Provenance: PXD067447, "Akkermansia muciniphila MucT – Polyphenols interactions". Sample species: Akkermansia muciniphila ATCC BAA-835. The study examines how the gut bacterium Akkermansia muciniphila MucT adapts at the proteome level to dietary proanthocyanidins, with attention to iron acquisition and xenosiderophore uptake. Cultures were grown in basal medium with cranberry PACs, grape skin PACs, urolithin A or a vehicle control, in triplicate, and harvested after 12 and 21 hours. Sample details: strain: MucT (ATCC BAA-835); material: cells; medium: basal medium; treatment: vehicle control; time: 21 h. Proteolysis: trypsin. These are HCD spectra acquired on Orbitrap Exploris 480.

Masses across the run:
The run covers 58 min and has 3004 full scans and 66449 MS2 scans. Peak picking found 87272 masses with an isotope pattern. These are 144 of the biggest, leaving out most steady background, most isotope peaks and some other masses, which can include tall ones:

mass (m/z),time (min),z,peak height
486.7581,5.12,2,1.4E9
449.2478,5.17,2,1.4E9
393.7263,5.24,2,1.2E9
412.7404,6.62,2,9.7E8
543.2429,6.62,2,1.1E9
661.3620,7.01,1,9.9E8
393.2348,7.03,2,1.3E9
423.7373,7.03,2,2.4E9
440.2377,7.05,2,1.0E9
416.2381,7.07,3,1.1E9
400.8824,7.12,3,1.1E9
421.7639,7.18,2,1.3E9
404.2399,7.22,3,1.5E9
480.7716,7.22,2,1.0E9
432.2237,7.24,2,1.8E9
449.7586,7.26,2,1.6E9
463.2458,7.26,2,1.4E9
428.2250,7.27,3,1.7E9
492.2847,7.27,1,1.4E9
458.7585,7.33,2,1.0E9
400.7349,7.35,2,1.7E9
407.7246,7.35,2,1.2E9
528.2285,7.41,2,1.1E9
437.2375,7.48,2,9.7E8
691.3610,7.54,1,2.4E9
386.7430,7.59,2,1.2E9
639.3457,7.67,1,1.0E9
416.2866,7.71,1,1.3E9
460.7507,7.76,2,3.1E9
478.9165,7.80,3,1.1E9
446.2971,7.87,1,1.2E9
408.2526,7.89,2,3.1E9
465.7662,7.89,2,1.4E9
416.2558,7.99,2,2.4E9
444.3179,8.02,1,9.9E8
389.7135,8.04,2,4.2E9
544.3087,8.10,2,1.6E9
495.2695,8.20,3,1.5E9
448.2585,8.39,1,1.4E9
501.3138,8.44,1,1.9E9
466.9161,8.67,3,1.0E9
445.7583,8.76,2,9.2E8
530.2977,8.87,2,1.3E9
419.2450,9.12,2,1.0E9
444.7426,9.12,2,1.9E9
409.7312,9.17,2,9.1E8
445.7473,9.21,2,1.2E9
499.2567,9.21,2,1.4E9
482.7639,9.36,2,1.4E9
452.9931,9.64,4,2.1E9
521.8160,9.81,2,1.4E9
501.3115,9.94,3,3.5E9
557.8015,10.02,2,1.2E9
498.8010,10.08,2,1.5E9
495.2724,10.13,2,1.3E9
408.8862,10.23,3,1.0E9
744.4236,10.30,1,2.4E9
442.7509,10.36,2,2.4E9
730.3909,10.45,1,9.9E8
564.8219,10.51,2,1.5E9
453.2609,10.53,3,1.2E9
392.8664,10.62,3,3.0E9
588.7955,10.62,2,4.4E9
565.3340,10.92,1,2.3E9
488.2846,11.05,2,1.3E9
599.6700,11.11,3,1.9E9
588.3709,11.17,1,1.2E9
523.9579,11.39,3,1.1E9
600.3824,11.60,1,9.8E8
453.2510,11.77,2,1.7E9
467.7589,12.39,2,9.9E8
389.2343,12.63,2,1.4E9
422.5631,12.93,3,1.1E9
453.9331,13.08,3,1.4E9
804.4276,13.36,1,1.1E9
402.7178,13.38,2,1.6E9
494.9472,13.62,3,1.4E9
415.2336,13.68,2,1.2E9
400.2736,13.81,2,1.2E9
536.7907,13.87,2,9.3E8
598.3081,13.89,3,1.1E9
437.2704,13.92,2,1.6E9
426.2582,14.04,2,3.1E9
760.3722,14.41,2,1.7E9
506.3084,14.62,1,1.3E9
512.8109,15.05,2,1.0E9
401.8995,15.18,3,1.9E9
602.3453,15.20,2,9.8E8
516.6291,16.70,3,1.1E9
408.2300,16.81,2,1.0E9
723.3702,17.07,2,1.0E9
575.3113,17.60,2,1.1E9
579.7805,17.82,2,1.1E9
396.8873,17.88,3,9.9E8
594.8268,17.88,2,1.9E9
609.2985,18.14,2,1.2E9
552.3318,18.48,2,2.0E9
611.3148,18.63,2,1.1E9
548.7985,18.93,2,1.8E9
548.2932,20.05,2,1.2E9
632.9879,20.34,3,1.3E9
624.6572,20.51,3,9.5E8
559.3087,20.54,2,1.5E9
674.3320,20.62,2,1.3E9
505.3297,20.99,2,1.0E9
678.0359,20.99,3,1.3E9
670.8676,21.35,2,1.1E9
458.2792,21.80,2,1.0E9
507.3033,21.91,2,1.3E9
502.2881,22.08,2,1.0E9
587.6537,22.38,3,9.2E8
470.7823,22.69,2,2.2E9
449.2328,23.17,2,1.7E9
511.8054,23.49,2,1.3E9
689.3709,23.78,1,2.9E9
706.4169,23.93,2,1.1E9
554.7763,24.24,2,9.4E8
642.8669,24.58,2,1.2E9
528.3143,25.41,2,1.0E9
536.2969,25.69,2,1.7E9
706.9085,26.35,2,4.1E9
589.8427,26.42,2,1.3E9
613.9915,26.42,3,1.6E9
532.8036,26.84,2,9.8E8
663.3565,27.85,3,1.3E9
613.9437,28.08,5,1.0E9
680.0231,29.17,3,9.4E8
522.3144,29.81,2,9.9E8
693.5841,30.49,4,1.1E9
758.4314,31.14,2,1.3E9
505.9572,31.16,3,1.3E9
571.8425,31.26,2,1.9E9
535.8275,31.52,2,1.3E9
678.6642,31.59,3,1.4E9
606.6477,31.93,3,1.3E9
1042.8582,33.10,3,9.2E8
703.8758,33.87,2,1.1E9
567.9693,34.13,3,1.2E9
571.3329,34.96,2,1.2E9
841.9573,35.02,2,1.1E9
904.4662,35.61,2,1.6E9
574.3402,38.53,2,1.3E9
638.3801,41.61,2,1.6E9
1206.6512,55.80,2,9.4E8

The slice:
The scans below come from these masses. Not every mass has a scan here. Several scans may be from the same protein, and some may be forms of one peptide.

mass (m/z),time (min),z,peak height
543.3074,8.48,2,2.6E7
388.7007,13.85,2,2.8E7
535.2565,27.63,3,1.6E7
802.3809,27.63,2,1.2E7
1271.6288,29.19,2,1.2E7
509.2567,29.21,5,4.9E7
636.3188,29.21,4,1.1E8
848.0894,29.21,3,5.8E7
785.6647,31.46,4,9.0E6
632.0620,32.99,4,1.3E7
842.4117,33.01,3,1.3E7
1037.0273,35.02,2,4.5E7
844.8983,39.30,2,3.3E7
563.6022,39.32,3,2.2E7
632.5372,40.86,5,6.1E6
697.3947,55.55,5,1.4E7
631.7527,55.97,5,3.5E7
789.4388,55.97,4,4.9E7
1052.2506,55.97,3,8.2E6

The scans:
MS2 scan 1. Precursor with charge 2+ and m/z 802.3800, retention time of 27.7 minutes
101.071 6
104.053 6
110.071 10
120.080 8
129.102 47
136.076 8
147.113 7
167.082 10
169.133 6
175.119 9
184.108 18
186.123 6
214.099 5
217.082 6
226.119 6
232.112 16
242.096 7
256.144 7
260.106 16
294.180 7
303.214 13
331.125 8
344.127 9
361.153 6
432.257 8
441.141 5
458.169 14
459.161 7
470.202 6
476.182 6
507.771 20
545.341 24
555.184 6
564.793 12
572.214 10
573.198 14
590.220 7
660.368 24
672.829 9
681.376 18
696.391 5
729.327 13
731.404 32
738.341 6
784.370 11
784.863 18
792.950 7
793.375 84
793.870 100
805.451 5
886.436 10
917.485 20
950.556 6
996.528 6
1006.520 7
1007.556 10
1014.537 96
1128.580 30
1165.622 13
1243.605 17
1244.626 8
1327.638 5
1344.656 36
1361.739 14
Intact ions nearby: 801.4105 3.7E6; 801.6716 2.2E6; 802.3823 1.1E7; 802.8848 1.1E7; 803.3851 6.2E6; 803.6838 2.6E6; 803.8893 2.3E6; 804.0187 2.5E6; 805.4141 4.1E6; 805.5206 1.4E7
Peak identities:
147.11 y(1)
303.21 y(2)
432.26 y(3)
545.34 y(4)
660.37 y(5)
731.40 y(6)
917.49 y(7)
1014.54 y(8)
507.77 y(8)^2
1128.58 y(9)
564.79 y(9)^2
1243.61 y(10)
1344.66 y(11)
672.83 y(11)^2
260.11 b(2)
361.15 b(3)
476.18 b(4)
590.22 b(5)
729.33 b(12)^2
129.10 y(1)-18
996.53 y(8)-18
1327.64 y(11)-17
242.10 b(2)-18
344.13 b(3)-17
458.17 b(4)-18
572.21 b(5)-18
573.20 b(5)-17
101.07 a(1)
232.11 a(2)
793.38 prec-18^2
793.87 prec-17^2
217.08 int(TD)
331.13 int(TDN)
470.20 int(PWAD)
104.05 Imm-M
Sequences that fit:
#1 QMTDNPWADIERK [0.99]
Protein: 30S ribosomal protein S1 (Amuc_0247, B2UME1)

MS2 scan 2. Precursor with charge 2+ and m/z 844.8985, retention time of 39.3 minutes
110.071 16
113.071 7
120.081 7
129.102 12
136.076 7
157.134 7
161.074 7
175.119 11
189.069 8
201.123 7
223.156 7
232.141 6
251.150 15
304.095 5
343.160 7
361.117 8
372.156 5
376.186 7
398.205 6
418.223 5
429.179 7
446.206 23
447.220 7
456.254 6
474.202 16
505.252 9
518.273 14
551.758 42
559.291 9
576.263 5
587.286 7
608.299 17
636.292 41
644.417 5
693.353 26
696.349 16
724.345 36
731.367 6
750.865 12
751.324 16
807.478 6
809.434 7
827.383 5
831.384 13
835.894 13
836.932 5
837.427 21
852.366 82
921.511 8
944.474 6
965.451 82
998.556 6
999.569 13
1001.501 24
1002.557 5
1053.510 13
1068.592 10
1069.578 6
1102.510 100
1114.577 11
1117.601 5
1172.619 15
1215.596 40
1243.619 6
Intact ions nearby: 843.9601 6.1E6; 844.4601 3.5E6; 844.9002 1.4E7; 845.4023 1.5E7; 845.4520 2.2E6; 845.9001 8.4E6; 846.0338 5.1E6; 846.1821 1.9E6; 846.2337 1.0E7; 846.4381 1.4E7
Peak identities:
175.12 y(1)
232.14 y(2)
418.22 y(3)
505.25 y(4)
636.29 y(5)
751.32 y(6)
852.37 y(7)
965.45 y(8)
1102.51 y(9)
551.76 y(9)^2
1215.60 y(10)
608.30 y(10)^2
693.35 y(12)^2
750.87 y(13)^2
189.07 b(2)
304.10 b(3)
361.12 b(4)
474.20 b(5)
587.29 b(6)
724.35 b(7)
837.43 b(8)
1053.51 b(10)
161.07 a(2)
446.21 a(5)
559.29 a(6)
696.35 a(7)
809.43 a(8)
835.89 prec-18^2
223.16 int(LH-28)
251.15 int(LH)
110.07 Imm-H
Sequences that fit:
#1 GMDGLLHITDMSWGR [0.99]
Protein: 30S ribosomal protein S1 (Amuc_0247, B2UME1)

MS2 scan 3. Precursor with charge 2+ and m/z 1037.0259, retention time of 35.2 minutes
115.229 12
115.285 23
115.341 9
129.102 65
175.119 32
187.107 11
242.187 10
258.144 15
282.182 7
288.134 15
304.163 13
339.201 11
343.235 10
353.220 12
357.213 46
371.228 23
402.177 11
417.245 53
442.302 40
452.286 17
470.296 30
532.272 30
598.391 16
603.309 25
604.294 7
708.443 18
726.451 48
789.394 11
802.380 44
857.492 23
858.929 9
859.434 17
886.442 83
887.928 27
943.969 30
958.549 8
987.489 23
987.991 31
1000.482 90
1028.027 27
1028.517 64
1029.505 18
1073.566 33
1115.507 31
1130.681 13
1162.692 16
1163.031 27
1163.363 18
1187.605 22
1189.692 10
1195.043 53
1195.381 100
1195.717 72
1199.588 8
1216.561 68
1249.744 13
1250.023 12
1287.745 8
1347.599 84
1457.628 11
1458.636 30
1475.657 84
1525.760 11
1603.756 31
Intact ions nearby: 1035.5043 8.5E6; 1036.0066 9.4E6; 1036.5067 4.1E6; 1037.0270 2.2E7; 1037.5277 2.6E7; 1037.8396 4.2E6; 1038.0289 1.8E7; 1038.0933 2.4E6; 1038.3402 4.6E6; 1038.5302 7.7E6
Peak identities:
175.12 y(1)
304.16 y(2)
417.25 y(3)
532.27 y(4)
603.31 y(5)
789.39 y(6)
886.44 y(7)
1000.48 y(8)
1115.51 y(9)
1216.56 y(10)
1347.60 y(11)
1475.66 y(12)
1603.76 y(13)
802.38 y(13)^2
858.93 y(14)^2
943.97 y(16)^2
987.49 y(17)^2
187.11 b(2)
357.21 b(4)
470.30 b(5)
598.39 b(6)
726.45 b(7)
857.49 b(8)
1073.57 b(10)
1187.61 b(11)
1458.64 y(12)-17
282.18 b(3)-18
339.20 b(4)-18
452.29 b(5)-18
708.44 b(7)-18
442.30 a(5)
1028.03 prec-18^2
1028.52 prec-17^2
242.19 int(LK)
258.14 int(SLG)
371.23 int(SLGL)
859.43 y(14)^2 iso1
987.99 y(17)^2 iso1
Sequences that fit:
#1 VSLGLKQMTDNPWADIER [0.99]
Protein: 30S ribosomal protein S1 (Amuc_0247, B2UME1)

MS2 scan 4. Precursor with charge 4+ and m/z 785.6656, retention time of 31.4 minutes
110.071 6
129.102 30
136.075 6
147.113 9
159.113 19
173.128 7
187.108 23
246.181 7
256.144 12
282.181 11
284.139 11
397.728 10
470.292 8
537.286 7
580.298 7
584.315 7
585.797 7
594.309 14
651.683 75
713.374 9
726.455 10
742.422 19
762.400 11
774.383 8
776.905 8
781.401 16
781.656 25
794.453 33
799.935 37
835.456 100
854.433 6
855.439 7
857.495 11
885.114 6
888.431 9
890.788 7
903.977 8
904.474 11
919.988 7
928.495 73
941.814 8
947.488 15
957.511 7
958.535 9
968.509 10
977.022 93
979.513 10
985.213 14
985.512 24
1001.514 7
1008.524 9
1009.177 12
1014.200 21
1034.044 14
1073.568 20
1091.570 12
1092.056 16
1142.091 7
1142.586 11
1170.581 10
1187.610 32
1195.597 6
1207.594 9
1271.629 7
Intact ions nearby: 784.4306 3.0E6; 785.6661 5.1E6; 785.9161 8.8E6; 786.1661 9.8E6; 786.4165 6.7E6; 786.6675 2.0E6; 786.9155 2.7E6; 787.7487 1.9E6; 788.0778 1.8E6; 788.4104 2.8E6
Relative to scan 3, this peptide measures about 1066.60 Da heavier. The peaks in common include scan 3's b(2), b(7), b(8), b(10) and b(11).
Peak identities:
147.11 y(1)
246.18 y(2)
584.32 y(5)
794.45 y(7)
397.73 y(7)^2
957.51 y(8)
742.42 y(12)^2
799.94 y(13)^2
835.46 y(14)^2
928.50 y(15)^2
977.02 y(16)^2
651.68 y(16)^3
1034.04 y(17)^2
1207.59 y(20)^2
1271.63 y(21)^2
947.49 y(24)^3
1014.20 y(26)^3
187.11 b(2)
726.46 b(7)
857.50 b(8)
958.54 b(9)
1073.57 b(10)
537.29 b(10)^2
1187.61 b(11)
594.31 b(11)^2
890.79 b(23)^3
129.10 y(1)-18
919.99 y(15)-17^2
968.51 y(16)-17^2
282.18 b(3)-18
1170.58 b(11)-17
585.80 b(11)-17^2
159.11 a(2)
781.40 prec-17^4
256.14 int(PW-28)
284.14 int(PW)
110.07 Imm-H
136.08 Imm-Y
781.66 prec-17^4 iso1
Sequences that fit:
#1 VSLGLKQMTDNPWADIERKYPINSHVK [0.99]
Protein: 30S ribosomal protein S1 (Amuc_0247, B2UME1)

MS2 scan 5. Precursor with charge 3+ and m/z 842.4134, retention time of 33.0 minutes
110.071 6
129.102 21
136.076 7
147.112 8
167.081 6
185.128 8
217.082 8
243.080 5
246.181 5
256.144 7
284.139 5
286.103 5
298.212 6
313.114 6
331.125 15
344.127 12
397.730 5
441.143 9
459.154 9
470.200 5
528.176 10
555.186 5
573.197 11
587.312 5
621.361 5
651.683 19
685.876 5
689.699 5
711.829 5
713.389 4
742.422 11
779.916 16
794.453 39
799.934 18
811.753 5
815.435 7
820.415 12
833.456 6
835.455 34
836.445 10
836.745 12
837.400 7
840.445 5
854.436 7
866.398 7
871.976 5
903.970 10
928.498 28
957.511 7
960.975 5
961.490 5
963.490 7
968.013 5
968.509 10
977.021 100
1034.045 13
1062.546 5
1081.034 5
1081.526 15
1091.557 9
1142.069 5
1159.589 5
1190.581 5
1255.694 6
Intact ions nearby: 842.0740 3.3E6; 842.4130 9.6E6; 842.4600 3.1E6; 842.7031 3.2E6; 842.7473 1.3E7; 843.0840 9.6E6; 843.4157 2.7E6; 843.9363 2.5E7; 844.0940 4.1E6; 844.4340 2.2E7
Compared with scan 4, the neutral mass is about 614.41 Da lighter. The peaks in common include scan 4's y(7)^2, y(8), y(12)^2, y(13)^2, y(14)^2, y(15)^2, y(16)^2 and y(17)^2. Shifted by that mass: that scan's b(8) to 243.08 (b(2) here), b(9) to 344.13 (b(3) here), b(10) to 459.15 (b(4) here), b(11) to 573.20 (b(5) here).
Peak identities:
147.11 y(1)
246.18 y(2)
794.45 y(7)
397.73 y(7)^2
957.51 y(8)
621.36 y(10)^2
685.88 y(11)^2
742.42 y(12)^2
799.93 y(13)^2
835.46 y(14)^2
928.50 y(15)^2
977.02 y(16)^2
1034.05 y(17)^2
1091.56 y(18)^2
1142.07 y(19)^2
243.08 b(2)
344.13 b(3)
459.15 b(4)
573.20 b(5)
866.40 b(14)^2
129.10 y(1)-18
968.01 y(16)-18^2
968.51 y(16)-17^2
441.14 b(4)-18
555.19 b(5)-18
836.75 prec-17^3
217.08 int(TD)
256.14 int(PW-28)
284.14 int(PW)
313.11 int(TDN-18)
331.13 int(TDN)
470.20 int(PWAD)
110.07 Imm-H
136.08 Imm-Y
Sequences that fit:
#1 (pyro)-QMTDNPWADIERKYPINSHVK [0.99]
Protein: 30S ribosomal protein S1 (Amuc_0247, B2UME1)

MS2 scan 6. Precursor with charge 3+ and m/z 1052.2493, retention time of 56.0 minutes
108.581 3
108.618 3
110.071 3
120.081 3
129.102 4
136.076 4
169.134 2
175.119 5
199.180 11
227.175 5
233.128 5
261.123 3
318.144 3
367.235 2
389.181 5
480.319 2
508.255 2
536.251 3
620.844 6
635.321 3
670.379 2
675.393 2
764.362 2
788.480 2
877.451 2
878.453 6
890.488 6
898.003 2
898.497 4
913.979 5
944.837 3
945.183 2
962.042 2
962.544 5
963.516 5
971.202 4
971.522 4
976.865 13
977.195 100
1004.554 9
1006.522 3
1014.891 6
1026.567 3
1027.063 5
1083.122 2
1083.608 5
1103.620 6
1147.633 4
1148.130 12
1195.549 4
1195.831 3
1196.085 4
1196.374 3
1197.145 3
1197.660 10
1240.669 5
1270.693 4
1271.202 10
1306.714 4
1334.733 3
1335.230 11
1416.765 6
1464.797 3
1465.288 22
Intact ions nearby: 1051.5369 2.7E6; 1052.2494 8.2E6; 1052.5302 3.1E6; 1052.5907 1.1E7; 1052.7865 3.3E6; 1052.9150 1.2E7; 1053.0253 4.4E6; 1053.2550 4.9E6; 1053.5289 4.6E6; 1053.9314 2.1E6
Peak identities:
175.12 y(1)
675.39 y(5)
788.48 y(6)
1004.55 y(8)
1240.67 y(10)
620.84 y(10)^2
670.38 y(11)^2
898.00 y(16)^2
962.04 y(17)^2
1083.12 y(19)^2
1147.63 y(20)^2
1197.15 y(21)^2
1270.69 y(22)^2
1334.73 y(24)^2
1464.80 y(26)^2
976.87 y(26)^3
227.18 b(2)
1103.62 b(10)
1026.57 b(19)^2
199.18 a(2)
318.14 int(PYG)
389.18 int(PYGA)
536.25 int(PYGAF)
635.32 int(PYGAFV)
110.07 Imm-H
120.08 Imm-F
136.08 Imm-Y
898.50 y(16)^2 iso1
962.54 y(17)^2 iso1
1027.06 b(19)^2 iso1
1271.20 y(22)^2 iso1
Sequences that fit:
#1 LLPYGAFVELEKGVEGLVHVSELSWVKR [0.99]
Protein: 30S ribosomal protein S1 (Amuc_0247, B2UME1)

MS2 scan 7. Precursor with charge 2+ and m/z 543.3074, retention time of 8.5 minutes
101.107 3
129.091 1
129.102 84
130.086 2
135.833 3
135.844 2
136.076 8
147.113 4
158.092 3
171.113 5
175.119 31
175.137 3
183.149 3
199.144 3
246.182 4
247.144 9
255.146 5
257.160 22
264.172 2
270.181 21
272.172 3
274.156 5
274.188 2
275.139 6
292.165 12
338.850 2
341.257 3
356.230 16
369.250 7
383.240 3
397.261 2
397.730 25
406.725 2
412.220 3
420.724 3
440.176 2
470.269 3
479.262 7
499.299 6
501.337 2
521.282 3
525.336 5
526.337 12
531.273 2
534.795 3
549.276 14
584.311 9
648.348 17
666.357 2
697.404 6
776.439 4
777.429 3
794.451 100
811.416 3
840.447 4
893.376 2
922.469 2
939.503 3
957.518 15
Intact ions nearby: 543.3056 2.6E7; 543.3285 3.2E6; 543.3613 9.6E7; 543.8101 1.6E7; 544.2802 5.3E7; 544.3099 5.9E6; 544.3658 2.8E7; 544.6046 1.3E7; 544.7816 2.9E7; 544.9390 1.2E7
Compared with scan 4, this peptide measures about 2054.03 Da lighter. The peaks in common include that scan's y(1), y(2), y(5), y(7), y(7)^2 and y(8).
Peak identities:
147.11 y(1)
246.18 y(2)
383.24 y(3)
470.27 y(4)
584.31 y(5)
697.40 y(6)
794.45 y(7)
397.73 y(7)^2
957.52 y(8)
479.26 y(8)^2
292.17 b(2)
840.45 b(7)
420.72 b(7)^2
939.50 b(8)
129.10 y(1)-18
130.09 y(1)-17
776.44 y(7)-18
777.43 y(7)-17
274.16 b(2)-18
275.14 b(2)-17
922.47 b(8)-17
101.11 a(1)
264.17 a(2)
534.80 prec-17^2
412.22 int(PINS)
549.28 int(PINSH)
648.35 int(PINSHV)
136.08 Imm-Y
Sequences that fit:
#1 KYPINSHVK [0.99]
Protein: 30S ribosomal protein S1 (Amuc_0247, B2UME1)

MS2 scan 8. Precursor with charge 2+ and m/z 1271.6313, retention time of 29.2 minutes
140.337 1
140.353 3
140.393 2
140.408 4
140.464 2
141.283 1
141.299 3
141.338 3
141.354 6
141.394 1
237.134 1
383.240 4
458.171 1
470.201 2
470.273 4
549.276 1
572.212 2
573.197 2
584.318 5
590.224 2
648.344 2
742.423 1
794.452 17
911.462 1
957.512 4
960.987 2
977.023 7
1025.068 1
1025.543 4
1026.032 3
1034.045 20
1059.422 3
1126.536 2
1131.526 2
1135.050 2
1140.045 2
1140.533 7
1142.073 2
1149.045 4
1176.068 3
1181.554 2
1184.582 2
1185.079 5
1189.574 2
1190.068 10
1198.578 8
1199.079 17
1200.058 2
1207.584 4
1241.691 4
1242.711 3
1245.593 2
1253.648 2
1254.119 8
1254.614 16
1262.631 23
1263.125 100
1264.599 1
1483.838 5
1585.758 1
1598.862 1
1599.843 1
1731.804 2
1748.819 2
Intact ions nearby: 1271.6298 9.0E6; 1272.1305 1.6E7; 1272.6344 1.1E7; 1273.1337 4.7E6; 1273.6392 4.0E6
Against scan 5, this peptide measures about 17.03 Da heavier. Shared peaks include that scan's y(7), y(8), y(12)^2, y(16)^2, y(17)^2 and y(19)^2. Moved by the same mass: scan 5's b(5) to 590.22.
Peak identities:
383.24 y(3)
470.27 y(4)
584.32 y(5)
794.45 y(7)
957.51 y(8)
1483.84 y(12)
742.42 y(12)^2
1598.86 y(13)
977.02 y(16)^2
1034.05 y(17)^2
1142.07 y(19)^2
590.22 b(5)
1059.42 b(9)
1585.76 b(13)
1748.82 b(14)
1149.05 b(19)^2
1198.58 b(20)^2
1199.08 y(20)-17^2
458.17 b(4)-18
572.21 b(5)-18
573.20 b(5)-17
1140.05 b(19)-18^2
1140.53 b(19)-17^2
1189.57 b(20)-18^2
1190.07 b(20)-17^2
1262.63 prec-18^2
1263.13 prec-17^2
237.13 int(HV)
470.20 int(PWAD)
549.28 int(PINSH)
648.34 int(PINSHV)
Sequences that fit:
#1 QMTDNPWADIERKYPINSHVK [0.99]
Protein: 30S ribosomal protein S1 (Amuc_0247, B2UME1)

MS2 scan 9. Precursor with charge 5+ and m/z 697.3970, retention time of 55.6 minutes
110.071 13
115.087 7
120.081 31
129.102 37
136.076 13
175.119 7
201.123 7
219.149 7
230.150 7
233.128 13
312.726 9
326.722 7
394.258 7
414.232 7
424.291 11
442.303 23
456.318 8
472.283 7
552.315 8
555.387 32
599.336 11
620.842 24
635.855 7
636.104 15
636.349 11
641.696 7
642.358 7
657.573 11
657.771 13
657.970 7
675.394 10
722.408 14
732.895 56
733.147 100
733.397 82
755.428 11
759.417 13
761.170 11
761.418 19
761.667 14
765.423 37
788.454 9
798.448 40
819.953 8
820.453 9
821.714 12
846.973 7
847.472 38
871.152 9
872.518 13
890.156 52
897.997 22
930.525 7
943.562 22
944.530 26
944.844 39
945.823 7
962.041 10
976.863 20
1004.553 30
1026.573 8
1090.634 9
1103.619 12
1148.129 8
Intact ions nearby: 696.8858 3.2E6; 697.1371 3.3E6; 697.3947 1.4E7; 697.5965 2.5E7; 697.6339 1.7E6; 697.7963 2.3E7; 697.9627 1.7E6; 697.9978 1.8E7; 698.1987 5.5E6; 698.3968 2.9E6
Relative to scan 6, this peptide measures about 328.22 Da heavier. The peaks in common include that scan's y(1), y(5), y(8), y(10)^2, y(16)^2, y(17)^2 and y(26)^3. Moved by the same mass: that scan's b(2) to 555.39 (b(5) here).
Peak identities:
175.12 y(1)
675.39 y(5)
1004.55 y(8)
1103.62 y(9)
552.32 y(9)^2
620.84 y(10)^2
414.23 y(10)^3
755.43 y(13)^2
819.95 y(14)^2
898.00 y(16)^2
962.04 y(17)^2
641.70 y(17)^3
1026.57 y(18)^2
722.41 y(19)^3
765.42 y(20)^3
798.45 y(21)^3
847.47 y(22)^3
871.15 y(23)^3
890.16 y(24)^3
976.86 y(26)^3
201.12 b(2)
442.30 b(4)
555.39 b(5)
326.72 b(6)^2
872.52 b(8)
943.56 b(9)
472.28 b(9)^2
1090.63 b(10)
424.29 b(4)-18
230.15 int(TK)
456.32 int(TKLL)
110.07 Imm-H
120.08 Imm-F
136.08 Imm-Y
820.45 y(14)^2 iso1
Sequences that fit:
#1 VTKLLPYGAFVELEKGVEGLVHVSELSWVKR [0.99]
Protein: 30S ribosomal protein S1 (Amuc_0247, B2UME1)

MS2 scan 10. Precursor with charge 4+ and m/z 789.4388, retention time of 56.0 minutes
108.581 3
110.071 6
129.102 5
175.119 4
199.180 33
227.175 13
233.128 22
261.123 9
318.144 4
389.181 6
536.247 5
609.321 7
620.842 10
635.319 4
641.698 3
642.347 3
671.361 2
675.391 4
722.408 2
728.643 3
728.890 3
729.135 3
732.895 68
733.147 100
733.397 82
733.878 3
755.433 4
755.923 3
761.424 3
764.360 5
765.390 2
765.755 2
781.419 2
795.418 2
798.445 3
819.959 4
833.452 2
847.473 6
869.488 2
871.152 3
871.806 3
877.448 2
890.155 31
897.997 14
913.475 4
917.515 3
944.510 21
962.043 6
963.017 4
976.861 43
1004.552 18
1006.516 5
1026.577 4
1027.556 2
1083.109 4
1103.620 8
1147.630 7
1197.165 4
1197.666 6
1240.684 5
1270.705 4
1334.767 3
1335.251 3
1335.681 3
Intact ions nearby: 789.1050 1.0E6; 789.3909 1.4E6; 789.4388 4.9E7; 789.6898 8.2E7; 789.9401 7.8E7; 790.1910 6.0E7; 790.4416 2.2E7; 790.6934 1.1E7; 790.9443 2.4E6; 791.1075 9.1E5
Same neutral mass as scan 6, in a different charge state and at about the same time. The peaks in common include scan 6's y(10)^2, y(16)^2, y(17)^2, y(19)^2, y(20)^2, y(21)^2, y(22)^2 and y(26)^3.
Peak identities:
175.12 y(1)
675.39 y(5)
917.52 y(7)
1004.55 y(8)
1240.68 y(10)
620.84 y(10)^2
755.43 y(13)^2
819.96 y(14)^2
869.49 y(15)^2
898.00 y(16)^2
962.04 y(17)^2
641.70 y(17)^3
1083.11 y(19)^2
722.41 y(19)^3
1147.63 y(20)^2
1197.17 y(21)^2
798.45 y(21)^3
1270.71 y(22)^2
847.47 y(22)^3
871.15 y(23)^3
890.16 y(24)^3
944.51 y(25)^3
976.86 y(26)^3
732.90 y(26)^4
227.18 b(2)
1103.62 b(10)
199.18 a(2)
233.13 int(PY-28)
261.12 int(PY)
318.14 int(PYG)
389.18 int(PYGA)
635.32 int(PYGAFV)
110.07 Imm-H
733.15 y(26)^4 iso1
733.40 y(26)^4 iso2
1197.67 y(21)^2 iso1
Sequences that fit:
#1 LLPYGAFVELEKGVEGLVHVSELSWVKR [0.99]
Protein: 30S ribosomal protein S1 (Amuc_0247, B2UME1)

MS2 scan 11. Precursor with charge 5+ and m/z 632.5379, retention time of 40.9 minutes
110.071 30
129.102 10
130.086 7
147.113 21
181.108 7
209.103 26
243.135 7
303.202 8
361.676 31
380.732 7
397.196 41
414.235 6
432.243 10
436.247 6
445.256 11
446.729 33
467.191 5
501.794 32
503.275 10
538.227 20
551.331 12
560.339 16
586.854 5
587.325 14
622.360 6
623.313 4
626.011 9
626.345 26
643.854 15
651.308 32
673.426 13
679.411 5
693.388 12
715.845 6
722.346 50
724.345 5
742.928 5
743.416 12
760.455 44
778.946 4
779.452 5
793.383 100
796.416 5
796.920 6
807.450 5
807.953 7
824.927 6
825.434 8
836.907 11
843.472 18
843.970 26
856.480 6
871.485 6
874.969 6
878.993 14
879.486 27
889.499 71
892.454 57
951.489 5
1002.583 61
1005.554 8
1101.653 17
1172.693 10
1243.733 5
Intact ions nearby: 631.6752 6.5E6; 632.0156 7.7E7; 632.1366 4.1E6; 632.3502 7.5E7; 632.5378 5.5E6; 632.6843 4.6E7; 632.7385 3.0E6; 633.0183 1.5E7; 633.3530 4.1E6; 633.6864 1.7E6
Peak identities:
587.33 y(9)^2
643.85 y(10)^2
693.39 y(11)^2
742.93 y(12)^2
807.45 y(13)^2
715.85 b(13)^2
836.91 b(15)^2
110.07 Imm-H
807.95 y(13)^2 iso1
Sequences that fit:
#1 VNHPSEMLHIGQSLEVVILEVDREKER with an M+2 precursor [0.60]
Protein: 30S ribosomal protein S1 (Amuc_0247, B2UME1), if the peptide is right

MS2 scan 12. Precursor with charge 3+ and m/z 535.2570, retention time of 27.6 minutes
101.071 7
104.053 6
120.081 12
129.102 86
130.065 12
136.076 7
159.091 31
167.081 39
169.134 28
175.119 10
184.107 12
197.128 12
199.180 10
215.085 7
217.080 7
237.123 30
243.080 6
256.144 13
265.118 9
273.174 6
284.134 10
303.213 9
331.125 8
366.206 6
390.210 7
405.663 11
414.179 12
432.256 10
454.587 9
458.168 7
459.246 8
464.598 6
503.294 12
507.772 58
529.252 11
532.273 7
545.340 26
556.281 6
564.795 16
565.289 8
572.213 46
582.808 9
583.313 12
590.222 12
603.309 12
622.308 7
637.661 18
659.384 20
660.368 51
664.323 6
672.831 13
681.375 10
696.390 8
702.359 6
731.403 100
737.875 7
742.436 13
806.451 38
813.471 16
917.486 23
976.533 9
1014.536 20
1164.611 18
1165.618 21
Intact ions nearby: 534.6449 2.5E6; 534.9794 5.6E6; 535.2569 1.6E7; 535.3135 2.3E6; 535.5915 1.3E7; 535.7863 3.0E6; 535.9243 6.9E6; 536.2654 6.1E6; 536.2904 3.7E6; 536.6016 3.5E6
The same neutral mass as scan 1, at another charge and at about the same time. The peaks in common include that scan's y(4), y(5), y(6), y(7), y(8), y(8)^2, y(9)^2 and y(11)^2.
Peak identities:
303.21 y(2)
432.26 y(3)
545.34 y(4)
273.17 y(4)^2
660.37 y(5)
731.40 y(6)
366.21 y(6)^2
917.49 y(7)
459.25 y(7)^2
1014.54 y(8)
507.77 y(8)^2
564.80 y(9)^2
622.31 y(10)^2
672.83 y(11)^2
590.22 b(5)
129.10 y(1)-18
556.28 y(9)-17^2
664.32 y(11)-17^2
243.08 b(2)-17
458.17 b(4)-18
572.21 b(5)-18
101.07 a(1)
529.25 prec-18^3
217.08 int(TD)
331.13 int(TDN)
104.05 Imm-M
159.09 Imm-W
Sequences that fit:
#1 QMTDNPWADIERK [0.99]
Protein: 30S ribosomal protein S1 (Amuc_0247, B2UME1)
Another precursor seems to contribute: LKPVSTYAGFHLLR [z=3] - y(1) 175.12, y(6) 742.44, y(7) 813.47, y(8) 976.53, y(10) 1164.61

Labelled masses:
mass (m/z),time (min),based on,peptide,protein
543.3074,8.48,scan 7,KYPINSHVK,30S ribosomal protein S1 (B2UME1)
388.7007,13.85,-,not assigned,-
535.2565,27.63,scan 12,QMTDNPWADIERK,30S ribosomal protein S1 (B2UME1)
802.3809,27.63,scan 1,QMTDNPWADIERK,30S ribosomal protein S1 (B2UME1)
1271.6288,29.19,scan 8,QMTDNPWADIERKYPINSHVK,30S ribosomal protein S1 (B2UME1)
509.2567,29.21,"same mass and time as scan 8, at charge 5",QMTDNPWADIERKYPINSHVK,30S ribosomal protein S1 (B2UME1)
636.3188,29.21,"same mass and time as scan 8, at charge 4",QMTDNPWADIERKYPINSHVK,30S ribosomal protein S1 (B2UME1)
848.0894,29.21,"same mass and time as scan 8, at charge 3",QMTDNPWADIERKYPINSHVK,30S ribosomal protein S1 (B2UME1)
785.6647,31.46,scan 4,VSLGLKQMTDNPWADIERKYPINSHVK,30S ribosomal protein S1 (B2UME1)
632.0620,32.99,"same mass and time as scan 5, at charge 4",(pyro)-QMTDNPWADIERKYPINSHVK,30S ribosomal protein S1 (B2UME1)
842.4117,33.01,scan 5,(pyro)-QMTDNPWADIERKYPINSHVK,30S ribosomal protein S1 (B2UME1)
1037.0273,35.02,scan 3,VSLGLKQMTDNPWADIER,30S ribosomal protein S1 (B2UME1)
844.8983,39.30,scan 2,GMDGLLHITDMSWGR,30S ribosomal protein S1 (B2UME1)
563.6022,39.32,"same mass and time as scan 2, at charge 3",GMDGLLHITDMSWGR,30S ribosomal protein S1 (B2UME1)
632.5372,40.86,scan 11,VNHPSEMLHIGQSLEVVILEVDREKER with an M+2 precursor (uncertain),"30S ribosomal protein S1 (B2UME1), if the peptide is right"
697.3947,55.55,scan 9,VTKLLPYGAFVELEKGVEGLVHVSELSWVKR,30S ribosomal protein S1 (B2UME1)
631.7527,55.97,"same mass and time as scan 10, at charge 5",LLPYGAFVELEKGVEGLVHVSELSWVKR,30S ribosomal protein S1 (B2UME1)
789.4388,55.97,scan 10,LLPYGAFVELEKGVEGLVHVSELSWVKR,30S ribosomal protein S1 (B2UME1)
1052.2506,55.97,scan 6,LLPYGAFVELEKGVEGLVHVSELSWVKR,30S ribosomal protein S1 (B2UME1)

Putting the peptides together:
- Scans 1, 2, 3, 4, 5, 6, 7, 8, 9, 10 and 12: 8 peptides of 30S ribosomal protein S1 (Amuc_0247, B2UME1). These scans cover residues 207-221, 249-275 and 278-308 of its 562 residues. Scan 11 may belong here too.